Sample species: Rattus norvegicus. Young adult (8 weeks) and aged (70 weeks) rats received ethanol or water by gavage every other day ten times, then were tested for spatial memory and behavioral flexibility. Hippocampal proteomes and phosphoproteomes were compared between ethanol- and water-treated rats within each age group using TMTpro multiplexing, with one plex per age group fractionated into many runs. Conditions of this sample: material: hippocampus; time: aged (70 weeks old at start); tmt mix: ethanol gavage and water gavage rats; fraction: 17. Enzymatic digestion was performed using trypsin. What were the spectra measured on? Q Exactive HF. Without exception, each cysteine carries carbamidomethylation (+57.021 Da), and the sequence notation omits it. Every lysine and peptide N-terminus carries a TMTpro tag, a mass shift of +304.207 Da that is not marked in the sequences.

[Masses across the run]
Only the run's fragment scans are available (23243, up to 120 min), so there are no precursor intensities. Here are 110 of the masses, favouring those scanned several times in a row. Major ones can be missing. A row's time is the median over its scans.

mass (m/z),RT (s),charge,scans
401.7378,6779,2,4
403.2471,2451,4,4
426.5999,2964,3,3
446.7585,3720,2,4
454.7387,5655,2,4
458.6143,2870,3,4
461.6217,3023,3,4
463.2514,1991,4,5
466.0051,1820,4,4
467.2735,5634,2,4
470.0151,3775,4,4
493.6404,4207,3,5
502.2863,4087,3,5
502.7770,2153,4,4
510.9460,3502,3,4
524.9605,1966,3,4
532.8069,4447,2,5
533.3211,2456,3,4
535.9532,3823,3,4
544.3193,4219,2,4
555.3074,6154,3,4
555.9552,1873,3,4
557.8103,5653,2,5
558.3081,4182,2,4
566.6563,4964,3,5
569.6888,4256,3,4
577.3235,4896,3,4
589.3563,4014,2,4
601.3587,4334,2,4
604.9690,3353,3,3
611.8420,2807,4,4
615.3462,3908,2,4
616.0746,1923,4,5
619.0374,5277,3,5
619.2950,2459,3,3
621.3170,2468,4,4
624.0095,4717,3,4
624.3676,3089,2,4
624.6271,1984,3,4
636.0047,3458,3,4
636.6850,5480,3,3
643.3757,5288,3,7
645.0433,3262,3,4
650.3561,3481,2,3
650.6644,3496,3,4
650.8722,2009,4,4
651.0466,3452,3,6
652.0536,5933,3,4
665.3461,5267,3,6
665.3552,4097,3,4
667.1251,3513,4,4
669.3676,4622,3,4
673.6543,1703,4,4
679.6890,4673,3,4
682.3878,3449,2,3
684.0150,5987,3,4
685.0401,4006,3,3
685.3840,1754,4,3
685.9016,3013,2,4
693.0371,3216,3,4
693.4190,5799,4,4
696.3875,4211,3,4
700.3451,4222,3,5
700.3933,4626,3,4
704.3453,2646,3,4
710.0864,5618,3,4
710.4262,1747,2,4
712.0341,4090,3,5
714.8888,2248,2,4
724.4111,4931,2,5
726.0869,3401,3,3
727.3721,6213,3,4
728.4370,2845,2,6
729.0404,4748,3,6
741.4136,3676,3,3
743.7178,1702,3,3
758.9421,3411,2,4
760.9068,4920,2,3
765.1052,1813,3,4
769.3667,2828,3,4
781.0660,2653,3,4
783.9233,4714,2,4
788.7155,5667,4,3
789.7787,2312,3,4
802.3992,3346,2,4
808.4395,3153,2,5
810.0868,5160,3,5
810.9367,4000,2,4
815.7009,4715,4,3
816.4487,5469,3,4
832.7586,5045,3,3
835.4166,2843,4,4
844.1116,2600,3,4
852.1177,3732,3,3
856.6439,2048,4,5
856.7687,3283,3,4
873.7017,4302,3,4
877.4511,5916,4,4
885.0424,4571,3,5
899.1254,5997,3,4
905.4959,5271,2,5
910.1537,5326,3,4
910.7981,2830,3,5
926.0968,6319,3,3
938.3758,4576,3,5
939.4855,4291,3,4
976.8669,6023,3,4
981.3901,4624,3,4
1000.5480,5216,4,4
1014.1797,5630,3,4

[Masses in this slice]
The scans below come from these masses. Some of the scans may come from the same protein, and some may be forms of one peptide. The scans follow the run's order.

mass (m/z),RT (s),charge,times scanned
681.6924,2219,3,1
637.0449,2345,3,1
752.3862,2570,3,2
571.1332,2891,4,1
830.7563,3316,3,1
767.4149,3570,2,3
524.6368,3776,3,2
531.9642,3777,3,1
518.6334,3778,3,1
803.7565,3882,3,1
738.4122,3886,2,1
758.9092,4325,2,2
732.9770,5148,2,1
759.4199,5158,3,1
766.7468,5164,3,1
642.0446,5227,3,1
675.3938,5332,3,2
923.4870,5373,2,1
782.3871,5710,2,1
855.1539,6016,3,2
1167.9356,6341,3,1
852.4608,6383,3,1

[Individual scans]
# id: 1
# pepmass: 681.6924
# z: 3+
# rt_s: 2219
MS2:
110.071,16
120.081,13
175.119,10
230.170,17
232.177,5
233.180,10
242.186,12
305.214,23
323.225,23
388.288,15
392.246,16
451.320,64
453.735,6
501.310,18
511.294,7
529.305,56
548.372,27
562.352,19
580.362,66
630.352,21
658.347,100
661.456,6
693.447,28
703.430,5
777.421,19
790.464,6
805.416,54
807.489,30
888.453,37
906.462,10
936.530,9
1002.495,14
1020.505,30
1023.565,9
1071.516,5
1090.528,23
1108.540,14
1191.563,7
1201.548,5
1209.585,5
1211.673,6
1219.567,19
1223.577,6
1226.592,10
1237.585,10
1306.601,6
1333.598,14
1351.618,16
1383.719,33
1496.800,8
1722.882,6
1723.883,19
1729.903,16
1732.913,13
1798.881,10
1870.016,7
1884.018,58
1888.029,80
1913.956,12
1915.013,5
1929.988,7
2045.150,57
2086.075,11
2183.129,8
Fragment annotation: y1 at 451.32; y2 at 580.36; y3 at 693.45; y4 at 807.49; y5 at 936.53; y6 at 1023.57; b1 at 392.25; b2 at 529.31; b3 at 658.35; b4 at 805.42; b5 at 906.46; b5++ at 453.74; b6 at 1020.51; y2-H2O at 562.35; y4-NH3 at 790.46; b2-H2O at 511.29; b5-H2O at 888.45; b6-H2O at 1002.50; b9-NH3 at 1333.60; a2 at 501.31; a3 at 630.35; a4 at 777.42; imm(H) at 110.07; imm(F) at 120.08; cleaved tag at 305.21
Best hit: SHEFTNSENLEK, probability 99%
Source protein: Protein mono-ADP-ribosyltransferase PARP12 (Parp12, A6IET7)

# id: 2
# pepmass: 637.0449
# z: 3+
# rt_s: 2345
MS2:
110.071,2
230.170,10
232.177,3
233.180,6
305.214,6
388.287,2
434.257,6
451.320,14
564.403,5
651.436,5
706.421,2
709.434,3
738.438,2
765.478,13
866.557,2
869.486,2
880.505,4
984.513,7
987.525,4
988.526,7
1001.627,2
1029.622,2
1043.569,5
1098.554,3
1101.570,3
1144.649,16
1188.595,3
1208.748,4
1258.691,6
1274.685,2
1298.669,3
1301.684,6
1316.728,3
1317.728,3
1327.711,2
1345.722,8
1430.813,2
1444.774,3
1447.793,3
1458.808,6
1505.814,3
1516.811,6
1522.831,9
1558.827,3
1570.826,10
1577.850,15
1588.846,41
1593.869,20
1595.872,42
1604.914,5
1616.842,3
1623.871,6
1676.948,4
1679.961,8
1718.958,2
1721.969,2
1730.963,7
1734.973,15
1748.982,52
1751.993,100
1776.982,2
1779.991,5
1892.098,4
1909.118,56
Fragment annotation: y1 at 451.32; y2 at 564.40; y3 at 651.44; y4 at 765.48; y5 at 880.51; y6 at 1043.57; y7++ at 738.44; b1 at 434.26; b2 at 866.56; b3 at 1029.62; b4 at 1144.65; b5 at 1258.69; b6 at 1345.72; b7 at 1458.81; b6-H2O at 1327.71; a3 at 1001.63; a6 at 1317.73; a7 at 1430.81; precursor at 1909.12; cleaved tag at 305.21
Best hit: EKYDNSLK, probability 99%
Source protein: Glyceraldehyde-3-phosphate dehydrogenase (Gapdh, P04797)

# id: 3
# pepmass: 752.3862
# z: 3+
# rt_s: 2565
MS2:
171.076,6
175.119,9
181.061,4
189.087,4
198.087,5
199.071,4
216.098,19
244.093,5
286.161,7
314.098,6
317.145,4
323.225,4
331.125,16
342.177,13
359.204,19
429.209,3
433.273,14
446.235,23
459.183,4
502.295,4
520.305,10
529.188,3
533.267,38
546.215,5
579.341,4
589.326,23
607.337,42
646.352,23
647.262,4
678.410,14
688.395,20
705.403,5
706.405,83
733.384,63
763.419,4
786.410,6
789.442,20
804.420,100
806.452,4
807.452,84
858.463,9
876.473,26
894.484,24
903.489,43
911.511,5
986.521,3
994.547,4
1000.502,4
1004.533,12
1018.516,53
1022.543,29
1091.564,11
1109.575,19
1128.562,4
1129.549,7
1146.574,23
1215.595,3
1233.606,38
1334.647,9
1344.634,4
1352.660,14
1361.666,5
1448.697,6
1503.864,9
Fragment annotation: y1 at 175.12; y3 at 359.20; y4 at 446.24; y5 at 533.27; y6 at 646.35; y7 at 733.38; y8 at 804.42; y9 at 903.49; y10 at 1018.52; y11 at 1146.57; y12 at 1233.61; y13 at 1361.67; y14 at 1448.70; b1 at 433.27; b2 at 520.31; b3 at 607.34; b4 at 706.41; b5 at 807.45; b6 at 894.48; b7 at 1022.54; b8 at 1109.58; b10 at 1352.66; y3-NH3 at 342.18; y4-NH3 at 429.21; y8-H2O at 786.41; y10-H2O at 1000.50; y11-H2O at 1128.56; y11-NH3 at 1129.55; y12-H2O at 1215.60; y13-NH3 at 1344.63; b2-H2O at 502.30; b3-H2O at 589.33; b4-H2O at 688.40; b5-H2O at 789.44; b6-H2O at 876.47; b7-H2O at 1004.53; b8-H2O at 1091.56; b10-H2O at 1334.65; a3 at 579.34; a4 at 678.41; a7 at 994.55; internal TS-H2O at 171.08; internal TS at 189.09; internal SQ-H2O at 198.09; internal SQ at 216.10; internal QD at 244.09; internal TSQ at 317.15; internal SQD at 331.13; internal QSQD at 459.18
Best hit: QSSVTSQSQDVASLSSPSR, probability 99%
Source protein: Isoform WB of Plasma membrane calcium-transporting ATPase 2 (Atp2b2, P11506-1)

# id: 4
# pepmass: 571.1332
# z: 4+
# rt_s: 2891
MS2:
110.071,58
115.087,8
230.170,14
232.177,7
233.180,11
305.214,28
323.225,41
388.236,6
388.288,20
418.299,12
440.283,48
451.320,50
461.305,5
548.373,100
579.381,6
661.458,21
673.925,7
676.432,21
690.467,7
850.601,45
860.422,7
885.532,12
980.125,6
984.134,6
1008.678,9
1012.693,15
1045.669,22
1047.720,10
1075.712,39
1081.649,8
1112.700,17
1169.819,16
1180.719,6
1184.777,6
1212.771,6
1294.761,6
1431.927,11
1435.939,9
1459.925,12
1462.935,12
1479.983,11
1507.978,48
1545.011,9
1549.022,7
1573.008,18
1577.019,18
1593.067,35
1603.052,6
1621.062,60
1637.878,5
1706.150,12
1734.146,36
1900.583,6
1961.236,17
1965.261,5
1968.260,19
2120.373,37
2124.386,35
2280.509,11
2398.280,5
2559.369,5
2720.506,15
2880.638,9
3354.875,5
Fragment annotation: y1 at 451.32; y2 at 548.37; y3 at 661.46; y8 at 1112.70; y9 at 1545.01; b2 at 1169.82; b6 at 1507.98; b7 at 1621.06; b8 at 1734.15; b7-H2O at 1603.05; a6 at 1479.98; a7 at 1593.07; a8 at 1706.15; cleaved tag at 305.21
Best hit: KKPPGSLLPK, probability 99%
Source protein: Acyl-CoA dehydrogenase family member 11 (Acad11, B3DMA2)

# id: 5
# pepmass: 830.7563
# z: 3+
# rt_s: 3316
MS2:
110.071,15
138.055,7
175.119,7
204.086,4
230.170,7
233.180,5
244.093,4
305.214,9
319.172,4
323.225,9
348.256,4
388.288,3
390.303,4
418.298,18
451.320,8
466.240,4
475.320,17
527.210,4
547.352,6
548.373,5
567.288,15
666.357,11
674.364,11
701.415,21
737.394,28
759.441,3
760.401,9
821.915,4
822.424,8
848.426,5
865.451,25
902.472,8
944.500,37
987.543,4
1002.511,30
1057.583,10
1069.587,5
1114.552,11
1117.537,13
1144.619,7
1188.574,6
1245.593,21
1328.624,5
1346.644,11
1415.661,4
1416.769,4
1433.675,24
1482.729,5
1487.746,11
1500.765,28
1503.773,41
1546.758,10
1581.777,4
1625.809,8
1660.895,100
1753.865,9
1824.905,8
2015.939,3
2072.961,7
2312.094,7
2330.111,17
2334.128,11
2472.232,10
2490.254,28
Fragment annotation: y1 at 175.12; y3 at 319.17; y4 at 466.24; y5 at 567.29; y6 at 666.36; y7 at 737.39; y8 at 865.45; y9 at 1002.51; y10 at 1117.54; y11 at 1188.57; y12 at 1245.59; y13 at 1346.64; y14 at 1433.68; y15 at 1546.76; y19 at 2015.94; y20 at 2072.96; b1 at 418.30; b2 at 475.32; b4 at 701.42; b6 at 944.50; b7 at 1057.58; b8 at 1144.62; b13 at 1625.81; b14 at 1753.87; b15 at 1824.91; y8-NH3 at 848.43; y13-H2O at 1328.62; y14-H2O at 1415.66; a1 at 390.30; precursor at 2490.25; internal QD at 244.09; imm(H) at 110.07; cleaved tag at 305.21
Best hit: LGPEQDLSTGADHQAVTFSGR, probability 99%
Source protein: BLOC-1-related complex subunit 6 (Borcs6, Q66H43)

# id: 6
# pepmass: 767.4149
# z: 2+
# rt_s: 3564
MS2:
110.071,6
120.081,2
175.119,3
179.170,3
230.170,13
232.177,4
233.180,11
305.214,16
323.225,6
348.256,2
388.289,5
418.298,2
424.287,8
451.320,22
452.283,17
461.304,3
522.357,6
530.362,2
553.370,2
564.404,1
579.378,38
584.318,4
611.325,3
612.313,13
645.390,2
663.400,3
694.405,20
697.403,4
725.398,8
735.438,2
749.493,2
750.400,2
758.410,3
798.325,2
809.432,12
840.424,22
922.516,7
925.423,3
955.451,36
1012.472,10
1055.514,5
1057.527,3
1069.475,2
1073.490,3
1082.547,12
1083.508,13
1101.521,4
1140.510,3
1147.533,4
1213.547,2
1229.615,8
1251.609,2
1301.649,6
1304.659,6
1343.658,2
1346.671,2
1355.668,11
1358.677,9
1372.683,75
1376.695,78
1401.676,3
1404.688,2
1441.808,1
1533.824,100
Fragment annotation: y1 at 451.32; y3 at 694.41; y7 at 1082.55; b1 at 452.28; b5 at 840.42; b7 at 1083.51; a1 at 424.29; a7 at 1055.51; precursor-H2O++ at 758.41; precursor at 1533.82; imm(F) at 120.08; cleaved tag at 305.21
Best hit: FDAAMNEK, probability 70%
Source protein: Dynein, axonemal, heavy chain 8 (Dnah8, F1MAM6), if the peptide is right

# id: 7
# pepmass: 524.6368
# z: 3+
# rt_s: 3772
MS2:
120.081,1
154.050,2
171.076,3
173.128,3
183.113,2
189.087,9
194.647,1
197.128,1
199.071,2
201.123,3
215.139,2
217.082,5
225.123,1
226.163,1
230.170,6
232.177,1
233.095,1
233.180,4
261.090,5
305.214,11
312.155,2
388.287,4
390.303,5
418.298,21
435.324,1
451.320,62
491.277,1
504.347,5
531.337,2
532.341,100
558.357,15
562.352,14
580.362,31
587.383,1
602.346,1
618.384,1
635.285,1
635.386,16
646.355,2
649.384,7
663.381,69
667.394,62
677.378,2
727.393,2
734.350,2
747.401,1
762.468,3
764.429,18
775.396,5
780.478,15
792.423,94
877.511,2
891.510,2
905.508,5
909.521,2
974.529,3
Fragment annotation: y1 at 451.32; y1++ at 226.16; y2 at 580.36; y3 at 667.39; y4 at 780.48; y5 at 909.52; b1 at 418.30; b2 at 532.34; b3 at 663.38; b4 at 792.42; b5 at 905.51; y2-H2O at 562.35; y3-H2O at 649.38; y4-H2O at 762.47; y5-H2O at 891.51; b3-NH3 at 646.36; b4-NH3 at 775.40; b6-H2O at 974.53; a1 at 390.30; a2 at 504.35; a3 at 635.39; a4 at 764.43; a5 at 877.51; internal LS-CO at 173.13; internal LS-H2O at 183.11; internal SE-CO at 189.09; internal SE-H2O at 199.07; internal LS at 201.12; internal SE at 217.08; internal ME-CO at 233.10; internal ME at 261.09; cleaved tag at 305.21
Best hit: LNMELSEK, probability 99%
Source protein: Endoplasmic reticulum resident protein 29 (Erp29, P52555)

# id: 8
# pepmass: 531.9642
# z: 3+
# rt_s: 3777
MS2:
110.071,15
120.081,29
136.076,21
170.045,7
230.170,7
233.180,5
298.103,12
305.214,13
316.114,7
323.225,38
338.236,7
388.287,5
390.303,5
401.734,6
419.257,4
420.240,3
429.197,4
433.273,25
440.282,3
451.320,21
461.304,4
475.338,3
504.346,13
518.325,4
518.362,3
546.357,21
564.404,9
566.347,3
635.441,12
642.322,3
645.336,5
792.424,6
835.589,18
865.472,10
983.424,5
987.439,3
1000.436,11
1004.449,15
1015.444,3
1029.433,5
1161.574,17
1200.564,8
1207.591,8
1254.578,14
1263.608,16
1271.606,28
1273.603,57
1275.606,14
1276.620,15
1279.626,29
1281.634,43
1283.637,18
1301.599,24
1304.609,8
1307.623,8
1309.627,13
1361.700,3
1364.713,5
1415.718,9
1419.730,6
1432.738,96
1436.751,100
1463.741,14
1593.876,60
Fragment annotation: -
Best hit: no confident match

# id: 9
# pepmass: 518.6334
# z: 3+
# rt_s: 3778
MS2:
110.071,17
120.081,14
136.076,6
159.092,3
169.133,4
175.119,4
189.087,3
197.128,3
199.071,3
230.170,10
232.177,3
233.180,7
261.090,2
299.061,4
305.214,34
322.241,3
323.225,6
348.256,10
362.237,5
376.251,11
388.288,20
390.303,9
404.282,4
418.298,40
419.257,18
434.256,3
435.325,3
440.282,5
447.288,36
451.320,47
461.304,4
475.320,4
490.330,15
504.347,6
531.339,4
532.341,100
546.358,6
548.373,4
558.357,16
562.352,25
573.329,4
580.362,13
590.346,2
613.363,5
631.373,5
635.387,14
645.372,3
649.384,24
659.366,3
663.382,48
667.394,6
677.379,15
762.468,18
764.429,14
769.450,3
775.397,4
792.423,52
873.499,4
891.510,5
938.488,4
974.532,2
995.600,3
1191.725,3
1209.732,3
Relative to scan 7, this peptide measures about 18.01 Da lighter. Shared peaks include scan 7's b1, b2, b3, b4, y1 and y2. Shifted by that mass: that scan's y3 to 649.38, y4 to 762.47, y5 to 891.51.
Fragment annotation: y1 at 451.32; y2 at 580.36; y3 at 649.38; y4 at 762.47; y5 at 891.51; b1 at 418.30; b2 at 532.34; b3 at 663.38; b4 at 792.42; b6 at 974.53; y2-H2O at 562.35; y3-H2O at 631.37; y5-H2O at 873.50; b3-H2O at 645.37; b4-NH3 at 775.40; a1 at 390.30; a2 at 504.35; a3 at 635.39; a4 at 764.43; internal S[Dehydrated]E at 199.07; internal ME at 261.09; cleaved tag at 305.21
Best hit: LNMELS[Dehydrated]EK, probability 85%
Source protein: Endoplasmic reticulum resident protein 29 (Erp29, P52555)

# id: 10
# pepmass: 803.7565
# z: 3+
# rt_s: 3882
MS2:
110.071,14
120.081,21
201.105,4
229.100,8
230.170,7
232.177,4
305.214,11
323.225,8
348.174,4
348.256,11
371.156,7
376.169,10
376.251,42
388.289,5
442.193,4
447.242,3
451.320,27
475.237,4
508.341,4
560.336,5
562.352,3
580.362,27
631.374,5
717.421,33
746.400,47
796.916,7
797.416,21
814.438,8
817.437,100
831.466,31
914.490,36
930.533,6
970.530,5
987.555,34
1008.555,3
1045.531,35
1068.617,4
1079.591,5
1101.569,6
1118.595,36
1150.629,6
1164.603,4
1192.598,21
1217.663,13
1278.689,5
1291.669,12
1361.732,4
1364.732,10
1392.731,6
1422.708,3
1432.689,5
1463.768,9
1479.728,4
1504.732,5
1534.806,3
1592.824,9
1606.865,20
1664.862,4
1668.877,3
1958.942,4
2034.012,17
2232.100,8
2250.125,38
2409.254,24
Fragment annotation: y1 at 451.32; y2 at 580.36; y3 at 717.42; y4 at 831.47; y5 at 930.53; y6 at 987.56; y7 at 1118.60; y8 at 1217.66; y9 at 1364.73; y11 at 1592.82; y11++ at 796.92; y16 at 2034.01; b1 at 376.25; b3 at 560.34; b4 at 631.37; b5 at 746.40; b6 at 817.44; b7 at 914.49; b8 at 1045.53; b9 at 1192.60; b10 at 1291.67; b11 at 1422.71; b12 at 1479.73; b16 at 1958.94; y2-H2O at 562.35; y4-NH3 at 814.44; y6-NH3 at 970.53; y7-NH3 at 1101.57; a1 at 348.26; a9 at 1164.60; precursor at 2409.25; internal PM-CO at 201.11; internal PM at 229.10; internal PSAD at 371.16; internal PMF at 376.17; internal PSADA at 442.19; internal PMFV at 475.24; imm(H) at 110.07; imm(F) at 120.08; cleaved tag at 305.21
Best hit: APSADAPMFVMGVNHEK, probability 99%
Source protein: Glyceraldehyde-3-phosphate dehydrogenase (Gapdh, P04797)

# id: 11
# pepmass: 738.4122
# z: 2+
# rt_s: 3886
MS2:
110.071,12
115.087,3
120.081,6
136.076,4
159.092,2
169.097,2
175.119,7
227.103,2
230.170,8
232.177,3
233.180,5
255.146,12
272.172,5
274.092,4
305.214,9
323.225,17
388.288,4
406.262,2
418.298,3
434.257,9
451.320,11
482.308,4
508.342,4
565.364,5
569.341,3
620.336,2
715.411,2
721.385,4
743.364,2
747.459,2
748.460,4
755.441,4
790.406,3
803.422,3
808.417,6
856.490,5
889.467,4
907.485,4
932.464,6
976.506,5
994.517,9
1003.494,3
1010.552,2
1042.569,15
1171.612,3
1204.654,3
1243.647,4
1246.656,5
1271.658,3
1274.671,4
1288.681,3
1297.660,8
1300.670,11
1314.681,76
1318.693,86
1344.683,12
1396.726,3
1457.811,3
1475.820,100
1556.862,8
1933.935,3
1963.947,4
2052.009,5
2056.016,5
Fragment annotation: y1 at 175.12; y2 at 272.17; y4 at 482.31; y5 at 569.34; y7 at 755.44; y8 at 856.49; y9 at 1042.57; b1 at 434.26; b2 at 620.34; b3 at 721.39; b4 at 808.42; b5 at 907.49; b6 at 994.52; b8 at 1204.65; y2-NH3 at 255.15; b4-H2O at 790.41; b5-H2O at 889.47; b6-H2O at 976.51; a1 at 406.26; precursor at 1475.82; imm(W) at 159.09; cleaved tag at 305.21
Best hit: EWTSVSPLPR, probability 99%
Source protein: Kelch repeat and BTB (POZ) domain containing 3 (Predicted), isoform CRA_a (Kbtbd3, A6KQJ4)

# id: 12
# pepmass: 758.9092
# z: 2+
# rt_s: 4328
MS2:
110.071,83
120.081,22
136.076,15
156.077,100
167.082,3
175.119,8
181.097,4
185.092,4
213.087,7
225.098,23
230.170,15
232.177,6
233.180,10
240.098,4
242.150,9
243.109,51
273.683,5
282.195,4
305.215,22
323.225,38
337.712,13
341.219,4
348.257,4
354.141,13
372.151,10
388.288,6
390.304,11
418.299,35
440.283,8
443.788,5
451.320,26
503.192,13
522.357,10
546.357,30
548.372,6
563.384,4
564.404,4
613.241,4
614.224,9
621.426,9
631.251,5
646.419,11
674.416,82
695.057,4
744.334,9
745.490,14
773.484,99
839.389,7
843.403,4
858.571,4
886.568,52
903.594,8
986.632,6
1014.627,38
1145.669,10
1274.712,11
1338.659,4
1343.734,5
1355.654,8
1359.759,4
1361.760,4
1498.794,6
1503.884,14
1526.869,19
Fragment annotation: y1 at 156.08; y2 at 243.11; y3 at 372.15; y4 at 503.19; y5 at 631.25; y6 at 744.33; y7 at 843.40; b1 at 418.30; b2 at 546.36; b3 at 674.42; b4 at 773.48; b5 at 886.57; b6 at 1014.63; b7 at 1145.67; b8 at 1274.71; y2-H2O at 225.10; y3-H2O at 354.14; y5-H2O at 613.24; y5-NH3 at 614.22; b9-H2O at 1343.73; a1 at 390.30; a3 at 646.42; a4 at 745.49; a5 at 858.57; a6 at 986.63; internal LQ at 242.15; internal QVL at 341.22; imm(H) at 110.07; cleaved tag at 305.22
Best hit: LQQVLQMESH, probability 99%
Source protein: Importin subunit beta-1 (Kpnb1, P52296)

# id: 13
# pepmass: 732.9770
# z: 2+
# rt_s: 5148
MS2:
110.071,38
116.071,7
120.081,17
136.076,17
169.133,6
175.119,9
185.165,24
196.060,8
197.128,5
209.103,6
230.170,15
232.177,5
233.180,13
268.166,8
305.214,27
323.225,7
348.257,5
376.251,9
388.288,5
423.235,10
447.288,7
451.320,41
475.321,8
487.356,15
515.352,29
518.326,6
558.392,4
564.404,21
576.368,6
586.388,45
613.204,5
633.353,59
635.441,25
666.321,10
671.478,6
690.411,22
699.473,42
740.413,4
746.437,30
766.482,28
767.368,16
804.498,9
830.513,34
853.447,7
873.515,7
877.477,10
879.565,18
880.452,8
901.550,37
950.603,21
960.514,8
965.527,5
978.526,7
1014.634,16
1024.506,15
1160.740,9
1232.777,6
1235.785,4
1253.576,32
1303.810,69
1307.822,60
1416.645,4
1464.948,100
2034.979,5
Fragment annotation: y1 at 451.32; y2 at 564.40; y3 at 635.44; y4 at 766.48; y5 at 879.57; y6 at 950.60; b2 at 515.35; b3 at 586.39; b4 at 699.47; b5 at 830.51; b6 at 901.55; b7 at 1014.63; a2 at 487.36; a3 at 558.39; a4 at 671.48; precursor at 1464.95; cleaved tag at 305.21
Best hit: PIALMALK, probability 99%
Source protein: Guanylate cyclase soluble subunit alpha-2 (Gucy1a2, Q9WVI4)

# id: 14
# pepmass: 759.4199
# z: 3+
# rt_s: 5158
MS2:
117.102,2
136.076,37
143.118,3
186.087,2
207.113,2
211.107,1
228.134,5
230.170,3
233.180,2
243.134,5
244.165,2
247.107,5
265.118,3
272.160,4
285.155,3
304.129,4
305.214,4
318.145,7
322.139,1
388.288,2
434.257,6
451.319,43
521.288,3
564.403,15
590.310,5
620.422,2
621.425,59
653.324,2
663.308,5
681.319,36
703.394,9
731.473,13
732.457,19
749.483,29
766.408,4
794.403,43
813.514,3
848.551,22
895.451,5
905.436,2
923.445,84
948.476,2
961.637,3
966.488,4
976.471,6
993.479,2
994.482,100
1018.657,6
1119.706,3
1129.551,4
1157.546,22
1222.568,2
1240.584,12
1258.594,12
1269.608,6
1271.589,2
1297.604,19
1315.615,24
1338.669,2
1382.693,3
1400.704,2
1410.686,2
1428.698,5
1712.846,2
Fragment annotation: y1 at 451.32; y2 at 564.40; y3 at 621.43; y4 at 749.48; y5 at 848.55; y6 at 961.64; y7 at 1018.66; y8 at 1119.71; b1 at 434.26; b2 at 521.29; b3 at 681.32; b4 at 794.40; b5 at 923.45; b6 at 994.48; b7 at 1157.55; b8 at 1258.59; b9 at 1315.62; b10 at 1428.70; b13 at 1712.85; y4-H2O at 731.47; y4-NH3 at 732.46; b3-H2O at 663.31; b5-H2O at 905.44; b6-H2O at 976.47; b8-H2O at 1240.58; b9-H2O at 1297.60; b10-H2O at 1410.69; a3 at 653.32; a4 at 766.41; a5 at 895.45; a6 at 966.49; a7 at 1129.55; a10 at 1400.70; internal QG at 186.09; internal VQ at 228.13; internal LE at 243.13; internal YT-H2O at 247.11; internal YT at 265.12; internal TGI at 272.16; internal VQG at 285.16; internal YTG-H2O at 304.13; internal YTG at 322.14; imm(Y) at 136.08; cleaved tag at 305.21
Best hit: ESCLEAYTGIVQGLK, probability 99%
Source protein: Importin subunit beta-1 (Kpnb1, P52296)

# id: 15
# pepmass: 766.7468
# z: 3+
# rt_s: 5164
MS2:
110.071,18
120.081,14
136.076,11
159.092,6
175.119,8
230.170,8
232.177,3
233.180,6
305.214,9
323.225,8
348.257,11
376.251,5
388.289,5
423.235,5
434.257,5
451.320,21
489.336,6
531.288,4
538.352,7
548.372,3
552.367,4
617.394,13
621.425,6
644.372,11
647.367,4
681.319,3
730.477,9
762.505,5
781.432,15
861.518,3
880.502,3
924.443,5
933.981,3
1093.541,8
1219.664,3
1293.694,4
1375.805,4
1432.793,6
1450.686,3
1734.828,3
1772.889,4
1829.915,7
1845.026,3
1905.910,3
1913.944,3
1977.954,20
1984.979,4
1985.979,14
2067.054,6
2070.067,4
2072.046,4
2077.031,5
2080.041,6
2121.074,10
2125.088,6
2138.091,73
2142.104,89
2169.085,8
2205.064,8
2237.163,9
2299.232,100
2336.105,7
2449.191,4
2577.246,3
Fragment annotation: y1 at 451.32; y3 at 621.43; b1 at 434.26; b3 at 681.32; b10 at 1450.69; b13 at 1734.83; b14-H2O at 1829.92; imm(Y) at 136.08; cleaved tag at 305.21
Best hit: ESCLEAYTGIVQGLK with a sodium ion in place of a proton (+21.982 Da); the site is not settled, probability 30%
Source protein: Importin subunit beta-1 (Kpnb1, P52296), if the peptide is right

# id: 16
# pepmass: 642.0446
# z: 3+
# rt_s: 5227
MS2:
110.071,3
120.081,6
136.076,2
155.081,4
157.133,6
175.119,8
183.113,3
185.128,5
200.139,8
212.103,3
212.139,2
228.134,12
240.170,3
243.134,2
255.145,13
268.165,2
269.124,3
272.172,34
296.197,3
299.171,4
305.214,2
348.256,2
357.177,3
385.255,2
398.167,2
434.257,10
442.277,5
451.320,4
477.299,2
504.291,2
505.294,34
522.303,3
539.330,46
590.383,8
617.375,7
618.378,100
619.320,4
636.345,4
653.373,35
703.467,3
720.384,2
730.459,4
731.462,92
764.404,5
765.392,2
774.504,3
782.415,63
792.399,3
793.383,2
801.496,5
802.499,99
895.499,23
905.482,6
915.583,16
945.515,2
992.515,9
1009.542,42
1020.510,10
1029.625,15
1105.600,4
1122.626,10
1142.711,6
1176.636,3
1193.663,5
Fragment annotation: y1 at 175.12; y2 at 272.17; y3 at 385.26; y4 at 442.28; y5 at 539.33; y6 at 653.37; y7 at 782.42; y8 at 895.50; y9 at 1009.54; y10 at 1122.63; y11 at 1193.66; b1 at 434.26; b2 at 505.29; b3 at 618.38; b4 at 731.46; b5 at 802.50; b6 at 915.58; b7 at 1029.63; b8 at 1142.71; y2-NH3 at 255.15; y5-NH3 at 522.30; y6-NH3 at 636.35; y7-H2O at 764.40; y7-NH3 at 765.39; y9-NH3 at 992.52; y10-NH3 at 1105.60; y11-NH3 at 1176.64; a2 at 477.30; a3 at 590.38; a4 at 703.47; a5 at 774.50; internal PG at 155.08; internal AI-CO at 157.13; internal AI at 185.13; internal LN-CO at 200.14; internal NP at 212.10; internal LN at 228.13; internal IE at 243.13; internal PGI at 268.17; internal NPG at 269.12; internal ALN at 299.17; internal NIE at 357.18; internal ENPG at 398.17; cleaved tag at 305.21
Best hit: EAILALNIENPGIPR, probability 99%
Source protein: Semaphorin-4A (Sema4a, A6J676)

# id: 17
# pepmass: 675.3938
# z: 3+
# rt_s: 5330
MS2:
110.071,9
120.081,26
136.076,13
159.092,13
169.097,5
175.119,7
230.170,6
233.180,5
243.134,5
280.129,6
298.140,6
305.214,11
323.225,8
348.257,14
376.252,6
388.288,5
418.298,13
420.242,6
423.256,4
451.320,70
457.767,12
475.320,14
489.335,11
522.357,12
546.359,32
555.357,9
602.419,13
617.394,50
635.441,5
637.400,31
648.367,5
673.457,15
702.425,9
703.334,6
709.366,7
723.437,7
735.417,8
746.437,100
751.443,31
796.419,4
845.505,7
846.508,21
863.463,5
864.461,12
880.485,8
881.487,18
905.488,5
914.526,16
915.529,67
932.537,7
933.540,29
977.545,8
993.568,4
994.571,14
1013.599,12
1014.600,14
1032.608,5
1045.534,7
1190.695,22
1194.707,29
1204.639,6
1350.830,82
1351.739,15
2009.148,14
Fragment annotation: y1 at 451.32; y2 at 637.40; y3 at 751.44; y4 at 880.49; y5 at 993.57; b1 at 376.25; b2 at 475.32; b3 at 546.36; b4 at 617.39; b5 at 746.44; b6 at 845.51; b7 at 932.54; y4-NH3 at 863.46; b7-H2O at 914.53; b8-H2O at 1013.60; a1 at 348.26; internal LE at 243.13; imm(W) at 159.09; cleaved tag at 305.21; b8-H2O isotope at 1014.60
Best hit: AVAAEVSVLENWK, probability 99%
Source protein: E3 ubiquitin-protein ligase TTC3 (Ttc3, D3ZSP7)

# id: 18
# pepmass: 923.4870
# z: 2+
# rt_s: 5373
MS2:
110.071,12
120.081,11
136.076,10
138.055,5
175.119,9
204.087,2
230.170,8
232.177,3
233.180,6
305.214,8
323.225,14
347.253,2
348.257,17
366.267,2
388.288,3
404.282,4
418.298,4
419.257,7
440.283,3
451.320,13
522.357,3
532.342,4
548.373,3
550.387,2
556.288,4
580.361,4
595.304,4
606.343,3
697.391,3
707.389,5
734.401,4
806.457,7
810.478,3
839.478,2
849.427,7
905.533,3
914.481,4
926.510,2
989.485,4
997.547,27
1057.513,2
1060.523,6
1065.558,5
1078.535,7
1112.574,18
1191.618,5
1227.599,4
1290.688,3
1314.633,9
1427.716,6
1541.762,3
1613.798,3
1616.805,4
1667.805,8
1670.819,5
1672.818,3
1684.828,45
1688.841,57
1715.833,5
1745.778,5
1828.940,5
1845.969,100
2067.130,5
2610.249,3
Fragment annotation: y1 at 175.12; y4 at 556.29; y7 at 839.48; y8 at 926.51; y9 at 997.55; y10 at 1112.57; y11 at 1227.60; y12 at 1314.63; y13 at 1427.72; b1 at 419.26; b2 at 532.34; b4 at 734.40; b5 at 849.43; b8 at 1078.54; b9 at 1191.62; b10 at 1290.69; b7-H2O at 989.49; b8-H2O at 1060.52; precursor-H2O++ at 914.48; precursor at 1845.97; imm(F) at 120.08; cleaved tag at 305.21
Best hit: NLSDDASALVFFSR, probability 99%
Source protein: Alpha-N-acetylgalactosaminidase (Naga, Q66H12)

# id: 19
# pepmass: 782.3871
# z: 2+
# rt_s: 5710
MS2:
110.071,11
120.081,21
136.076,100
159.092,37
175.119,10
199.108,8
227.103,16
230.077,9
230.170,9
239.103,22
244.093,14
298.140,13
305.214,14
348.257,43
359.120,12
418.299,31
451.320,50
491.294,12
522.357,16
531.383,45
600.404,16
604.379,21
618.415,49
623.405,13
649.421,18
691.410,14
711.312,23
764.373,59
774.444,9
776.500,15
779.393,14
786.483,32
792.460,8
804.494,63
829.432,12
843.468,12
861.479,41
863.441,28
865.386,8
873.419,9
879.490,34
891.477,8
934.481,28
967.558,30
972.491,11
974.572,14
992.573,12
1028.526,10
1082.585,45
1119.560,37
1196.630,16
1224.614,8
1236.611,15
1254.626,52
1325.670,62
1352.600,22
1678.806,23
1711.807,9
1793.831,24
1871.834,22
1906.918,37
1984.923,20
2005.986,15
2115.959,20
Fragment annotation: y2 at 239.10; b1 at 418.30; b2 at 531.38; b3 at 618.42; b4 at 804.49; b5 at 967.56; b6 at 1082.59; b7 at 1196.63; b8 at 1325.67; b3-H2O at 600.40; b4-H2O at 786.48; a4 at 776.50; internal DNE at 359.12; imm(Y) at 136.08; imm(W) at 159.09; cleaved tag at 305.21
Best hit: LISWYDNEYG, probability 99%
Source protein: Glyceraldehyde-3-phosphate dehydrogenase (Gapdh, P04797)

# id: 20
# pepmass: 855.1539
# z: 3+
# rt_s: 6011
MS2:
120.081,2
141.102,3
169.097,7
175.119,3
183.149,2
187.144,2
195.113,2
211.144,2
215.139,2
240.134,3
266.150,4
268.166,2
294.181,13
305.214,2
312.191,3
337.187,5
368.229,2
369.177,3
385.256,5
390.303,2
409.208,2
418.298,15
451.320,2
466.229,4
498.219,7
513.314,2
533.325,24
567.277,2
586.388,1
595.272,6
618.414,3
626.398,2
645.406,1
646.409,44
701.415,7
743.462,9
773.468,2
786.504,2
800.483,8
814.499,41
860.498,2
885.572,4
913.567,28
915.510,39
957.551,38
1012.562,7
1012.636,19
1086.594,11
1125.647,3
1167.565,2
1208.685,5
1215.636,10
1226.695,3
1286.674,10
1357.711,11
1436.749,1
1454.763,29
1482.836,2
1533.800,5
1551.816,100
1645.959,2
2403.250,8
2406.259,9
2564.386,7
Fragment annotation: y1 at 175.12; y3 at 385.26; y4 at 513.31; y5 at 626.40; y6 at 773.47; y7 at 860.50; y8 at 957.55; y9 at 1086.59; y10 at 1215.64; y11 at 1286.67; y12 at 1357.71; y13 at 1454.76; y14 at 1551.82; b1 at 418.30; b2 at 533.33; b3 at 646.41; b4 at 743.46; b5 at 814.50; b6 at 913.57; b7 at 1012.64; y3-NH3 at 368.23; y13-H2O at 1436.75; y14-H2O at 1533.80; a1 at 390.30; a3 at 618.41; a5 at 786.50; a6 at 885.57; internal PA-CO at 141.10; internal PA at 169.10; internal IP-CO at 183.15; internal PP at 195.11; internal IP at 211.14; internal PAA at 240.13; internal PPA at 266.15; internal PAV at 268.17; internal VPP at 294.18; internal PPAA at 337.19; internal PAAE at 369.18; internal PPAAE at 466.23; internal PAAEE at 498.22; internal PPAAEE at 595.27; imm(F) at 120.08; cleaved tag at 305.21
Best hit: LDIPAVVPPAAEEPSFLQPLR, probability 99%
Source protein: Inactive rhomboid protein 1 (Rhbdf1, Q499S9)

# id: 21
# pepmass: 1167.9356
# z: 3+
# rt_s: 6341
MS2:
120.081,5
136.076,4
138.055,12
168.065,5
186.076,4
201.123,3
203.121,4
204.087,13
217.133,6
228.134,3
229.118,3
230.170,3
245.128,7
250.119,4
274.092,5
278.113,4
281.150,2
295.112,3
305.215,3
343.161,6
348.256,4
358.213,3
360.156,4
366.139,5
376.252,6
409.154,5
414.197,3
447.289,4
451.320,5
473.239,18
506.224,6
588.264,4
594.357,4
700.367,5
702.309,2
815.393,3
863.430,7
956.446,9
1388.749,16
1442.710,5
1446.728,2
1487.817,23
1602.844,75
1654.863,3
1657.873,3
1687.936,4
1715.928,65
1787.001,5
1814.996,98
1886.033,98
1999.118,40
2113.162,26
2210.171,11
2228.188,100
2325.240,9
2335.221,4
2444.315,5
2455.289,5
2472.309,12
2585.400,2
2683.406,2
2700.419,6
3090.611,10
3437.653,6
Fragment annotation: y2 at 281.15; b1 at 376.25; b2 at 447.29; b3 at 594.36; b6 at 956.45; b7 at 1388.75; b8 at 1487.82; b9 at 1602.84; b10 at 1715.93; b11 at 1815.00; b12 at 1886.03; b13 at 1999.12; b14 at 2113.16; b15 at 2228.19; b16 at 2325.24; b17 at 2472.31; b18 at 2585.40; b19 at 2700.42; b22 at 3090.61; b15-H2O at 2210.17; b17-NH3 at 2455.29; b19-NH3 at 2683.41; a1 at 348.26; a10 at 1687.94; a11 at 1787.00; a17 at 2444.32; internal DI-CO at 201.12; internal PF-CO at 217.13; internal IN at 228.13; internal DI at 229.12; internal PF at 245.13; internal NY-CO at 250.12; internal NY at 278.11; internal YM at 295.11; internal IND at 343.16; internal PFI at 358.21; internal DPF at 360.16; internal NYM at 409.15; internal AIND at 414.20; internal DPFI at 473.24; internal DLNY at 506.22; internal PFIDLN at 700.37; imm(F) at 120.08; imm(Y) at 136.08; cleaved tag at 305.22
Best hit: AAFSCDKVDIVAINDPFIDLNYMVY, probability 99%
Source protein: Glyceraldehyde-3-phosphate dehydrogenase (Gapdh, P04797)

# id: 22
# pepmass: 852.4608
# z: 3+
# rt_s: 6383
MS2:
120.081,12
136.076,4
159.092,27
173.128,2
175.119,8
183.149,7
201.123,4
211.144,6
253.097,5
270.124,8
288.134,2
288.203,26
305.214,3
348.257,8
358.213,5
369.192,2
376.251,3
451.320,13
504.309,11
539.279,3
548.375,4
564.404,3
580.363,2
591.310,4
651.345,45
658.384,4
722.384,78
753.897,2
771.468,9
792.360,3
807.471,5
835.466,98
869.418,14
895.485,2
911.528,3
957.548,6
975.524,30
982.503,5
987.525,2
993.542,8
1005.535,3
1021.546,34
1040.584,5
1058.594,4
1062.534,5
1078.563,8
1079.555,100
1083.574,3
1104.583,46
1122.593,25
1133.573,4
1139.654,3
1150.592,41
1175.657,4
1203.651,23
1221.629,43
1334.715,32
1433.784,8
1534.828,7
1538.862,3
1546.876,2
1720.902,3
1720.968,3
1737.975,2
Fragment annotation: y1 at 175.12; y2 at 288.20; y5 at 591.31; y7 at 869.42; y8 at 982.50; y9 at 1079.56; y10 at 1150.59; y11 at 1221.63; y12 at 1334.72; y13 at 1433.78; y14 at 1534.83; y15 at 1720.90; b1 at 376.25; b2 at 504.31; b3 at 651.35; b4 at 722.38; b5 at 835.47; b6 at 1021.55; b7 at 1122.59; y9-NH3 at 1062.53; y10-NH3 at 1133.57; b4-CH4SO at 658.38; b5-CH4SO at 771.47; b6-CH4SO at 957.55; b7-CH4SO at 1058.59; b7-H2O at 1104.58; b8-H2O at 1203.65; a1 at 348.26; a5 at 807.47; internal TV-CO at 173.13; internal PL-CO at 183.15; internal TV at 201.12; internal PL at 211.14; internal WT-H2O at 270.12; internal WT at 288.13; internal PLF at 358.21; imm(F) at 120.08; imm(W) at 159.09; cleaved tag at 305.21
Best hit: AQM[Oxidation]ALWTVLAAPLFMSTDLR, probability 99%
Source protein: Alpha-N-acetylgalactosaminidase (Naga, Q66H12)

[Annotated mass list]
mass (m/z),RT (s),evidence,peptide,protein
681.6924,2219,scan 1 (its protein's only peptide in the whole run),SHEFTNSENLEK,Parp12 (rests on one peptide)
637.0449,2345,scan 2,EKYDNSLK,Gapdh
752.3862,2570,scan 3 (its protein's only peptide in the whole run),QSSVTSQSQDVASLSSPSR,Atp2b2 (rests on one peptide)
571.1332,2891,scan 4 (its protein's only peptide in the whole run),KKPPGSLLPK,Acad11 (rests on one peptide)
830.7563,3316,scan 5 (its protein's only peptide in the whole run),LGPEQDLSTGADHQAVTFSGR,Borcs6 (rests on one peptide)
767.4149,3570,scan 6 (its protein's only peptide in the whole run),FDAAMNEK (uncertain),"Dnah8, if the peptide is right (rests on one peptide)"
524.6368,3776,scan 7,LNMELSEK,Erp29
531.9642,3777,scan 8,unassigned,-
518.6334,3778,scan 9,LNMELS[Dehydrated]EK,Erp29
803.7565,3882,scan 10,APSADAPMFVMGVNHEK,Gapdh
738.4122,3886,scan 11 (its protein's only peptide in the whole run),EWTSVSPLPR,Kbtbd3 (rests on one peptide)
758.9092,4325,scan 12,LQQVLQMESH,Kpnb1
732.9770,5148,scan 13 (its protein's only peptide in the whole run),PIALMALK,Gucy1a2 (rests on one peptide)
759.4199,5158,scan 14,ESCLEAYTGIVQGLK,Kpnb1
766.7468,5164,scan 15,ESCLEAYTGIVQGLK with a sodium ion in place of a proton (+21.982 Da); the site is not settled (only a guess),"Kpnb1, if the peptide is right"
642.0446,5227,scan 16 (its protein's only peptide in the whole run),EAILALNIENPGIPR,Sema4a (rests on one peptide)
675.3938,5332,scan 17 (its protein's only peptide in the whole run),AVAAEVSVLENWK,Ttc3 (rests on one peptide)
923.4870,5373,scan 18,NLSDDASALVFFSR,Naga
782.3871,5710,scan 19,LISWYDNEYG,Gapdh
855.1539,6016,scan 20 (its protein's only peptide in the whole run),LDIPAVVPPAAEEPSFLQPLR,Rhbdf1 (rests on one peptide)
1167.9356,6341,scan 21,AAFSCDKVDIVAINDPFIDLNYMVY,Gapdh
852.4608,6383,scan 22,AQM[Oxidation]ALWTVLAAPLFMSTDLR,Naga

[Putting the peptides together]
- Scans 2, 10, 19 and 21: 4 peptides of Glyceraldehyde-3-phosphate dehydrogenase (Gapdh, P04797). These scans cover residues 19-43, 121-143 and 308-317 of its 333 residues.
- Scans 12 and 14: 2 peptides of Importin subunit beta-1 (Kpnb1, P52296). These scans cover residues 557-566 and 762-776 of its 875 residues. Scan 15 may belong here too.
- Scans 18 and 22: 2 peptides of Alpha-N-acetylgalactosaminidase (Naga, Q66H12). These scans cover residues 268-287 and 330-343 of its 415 residues.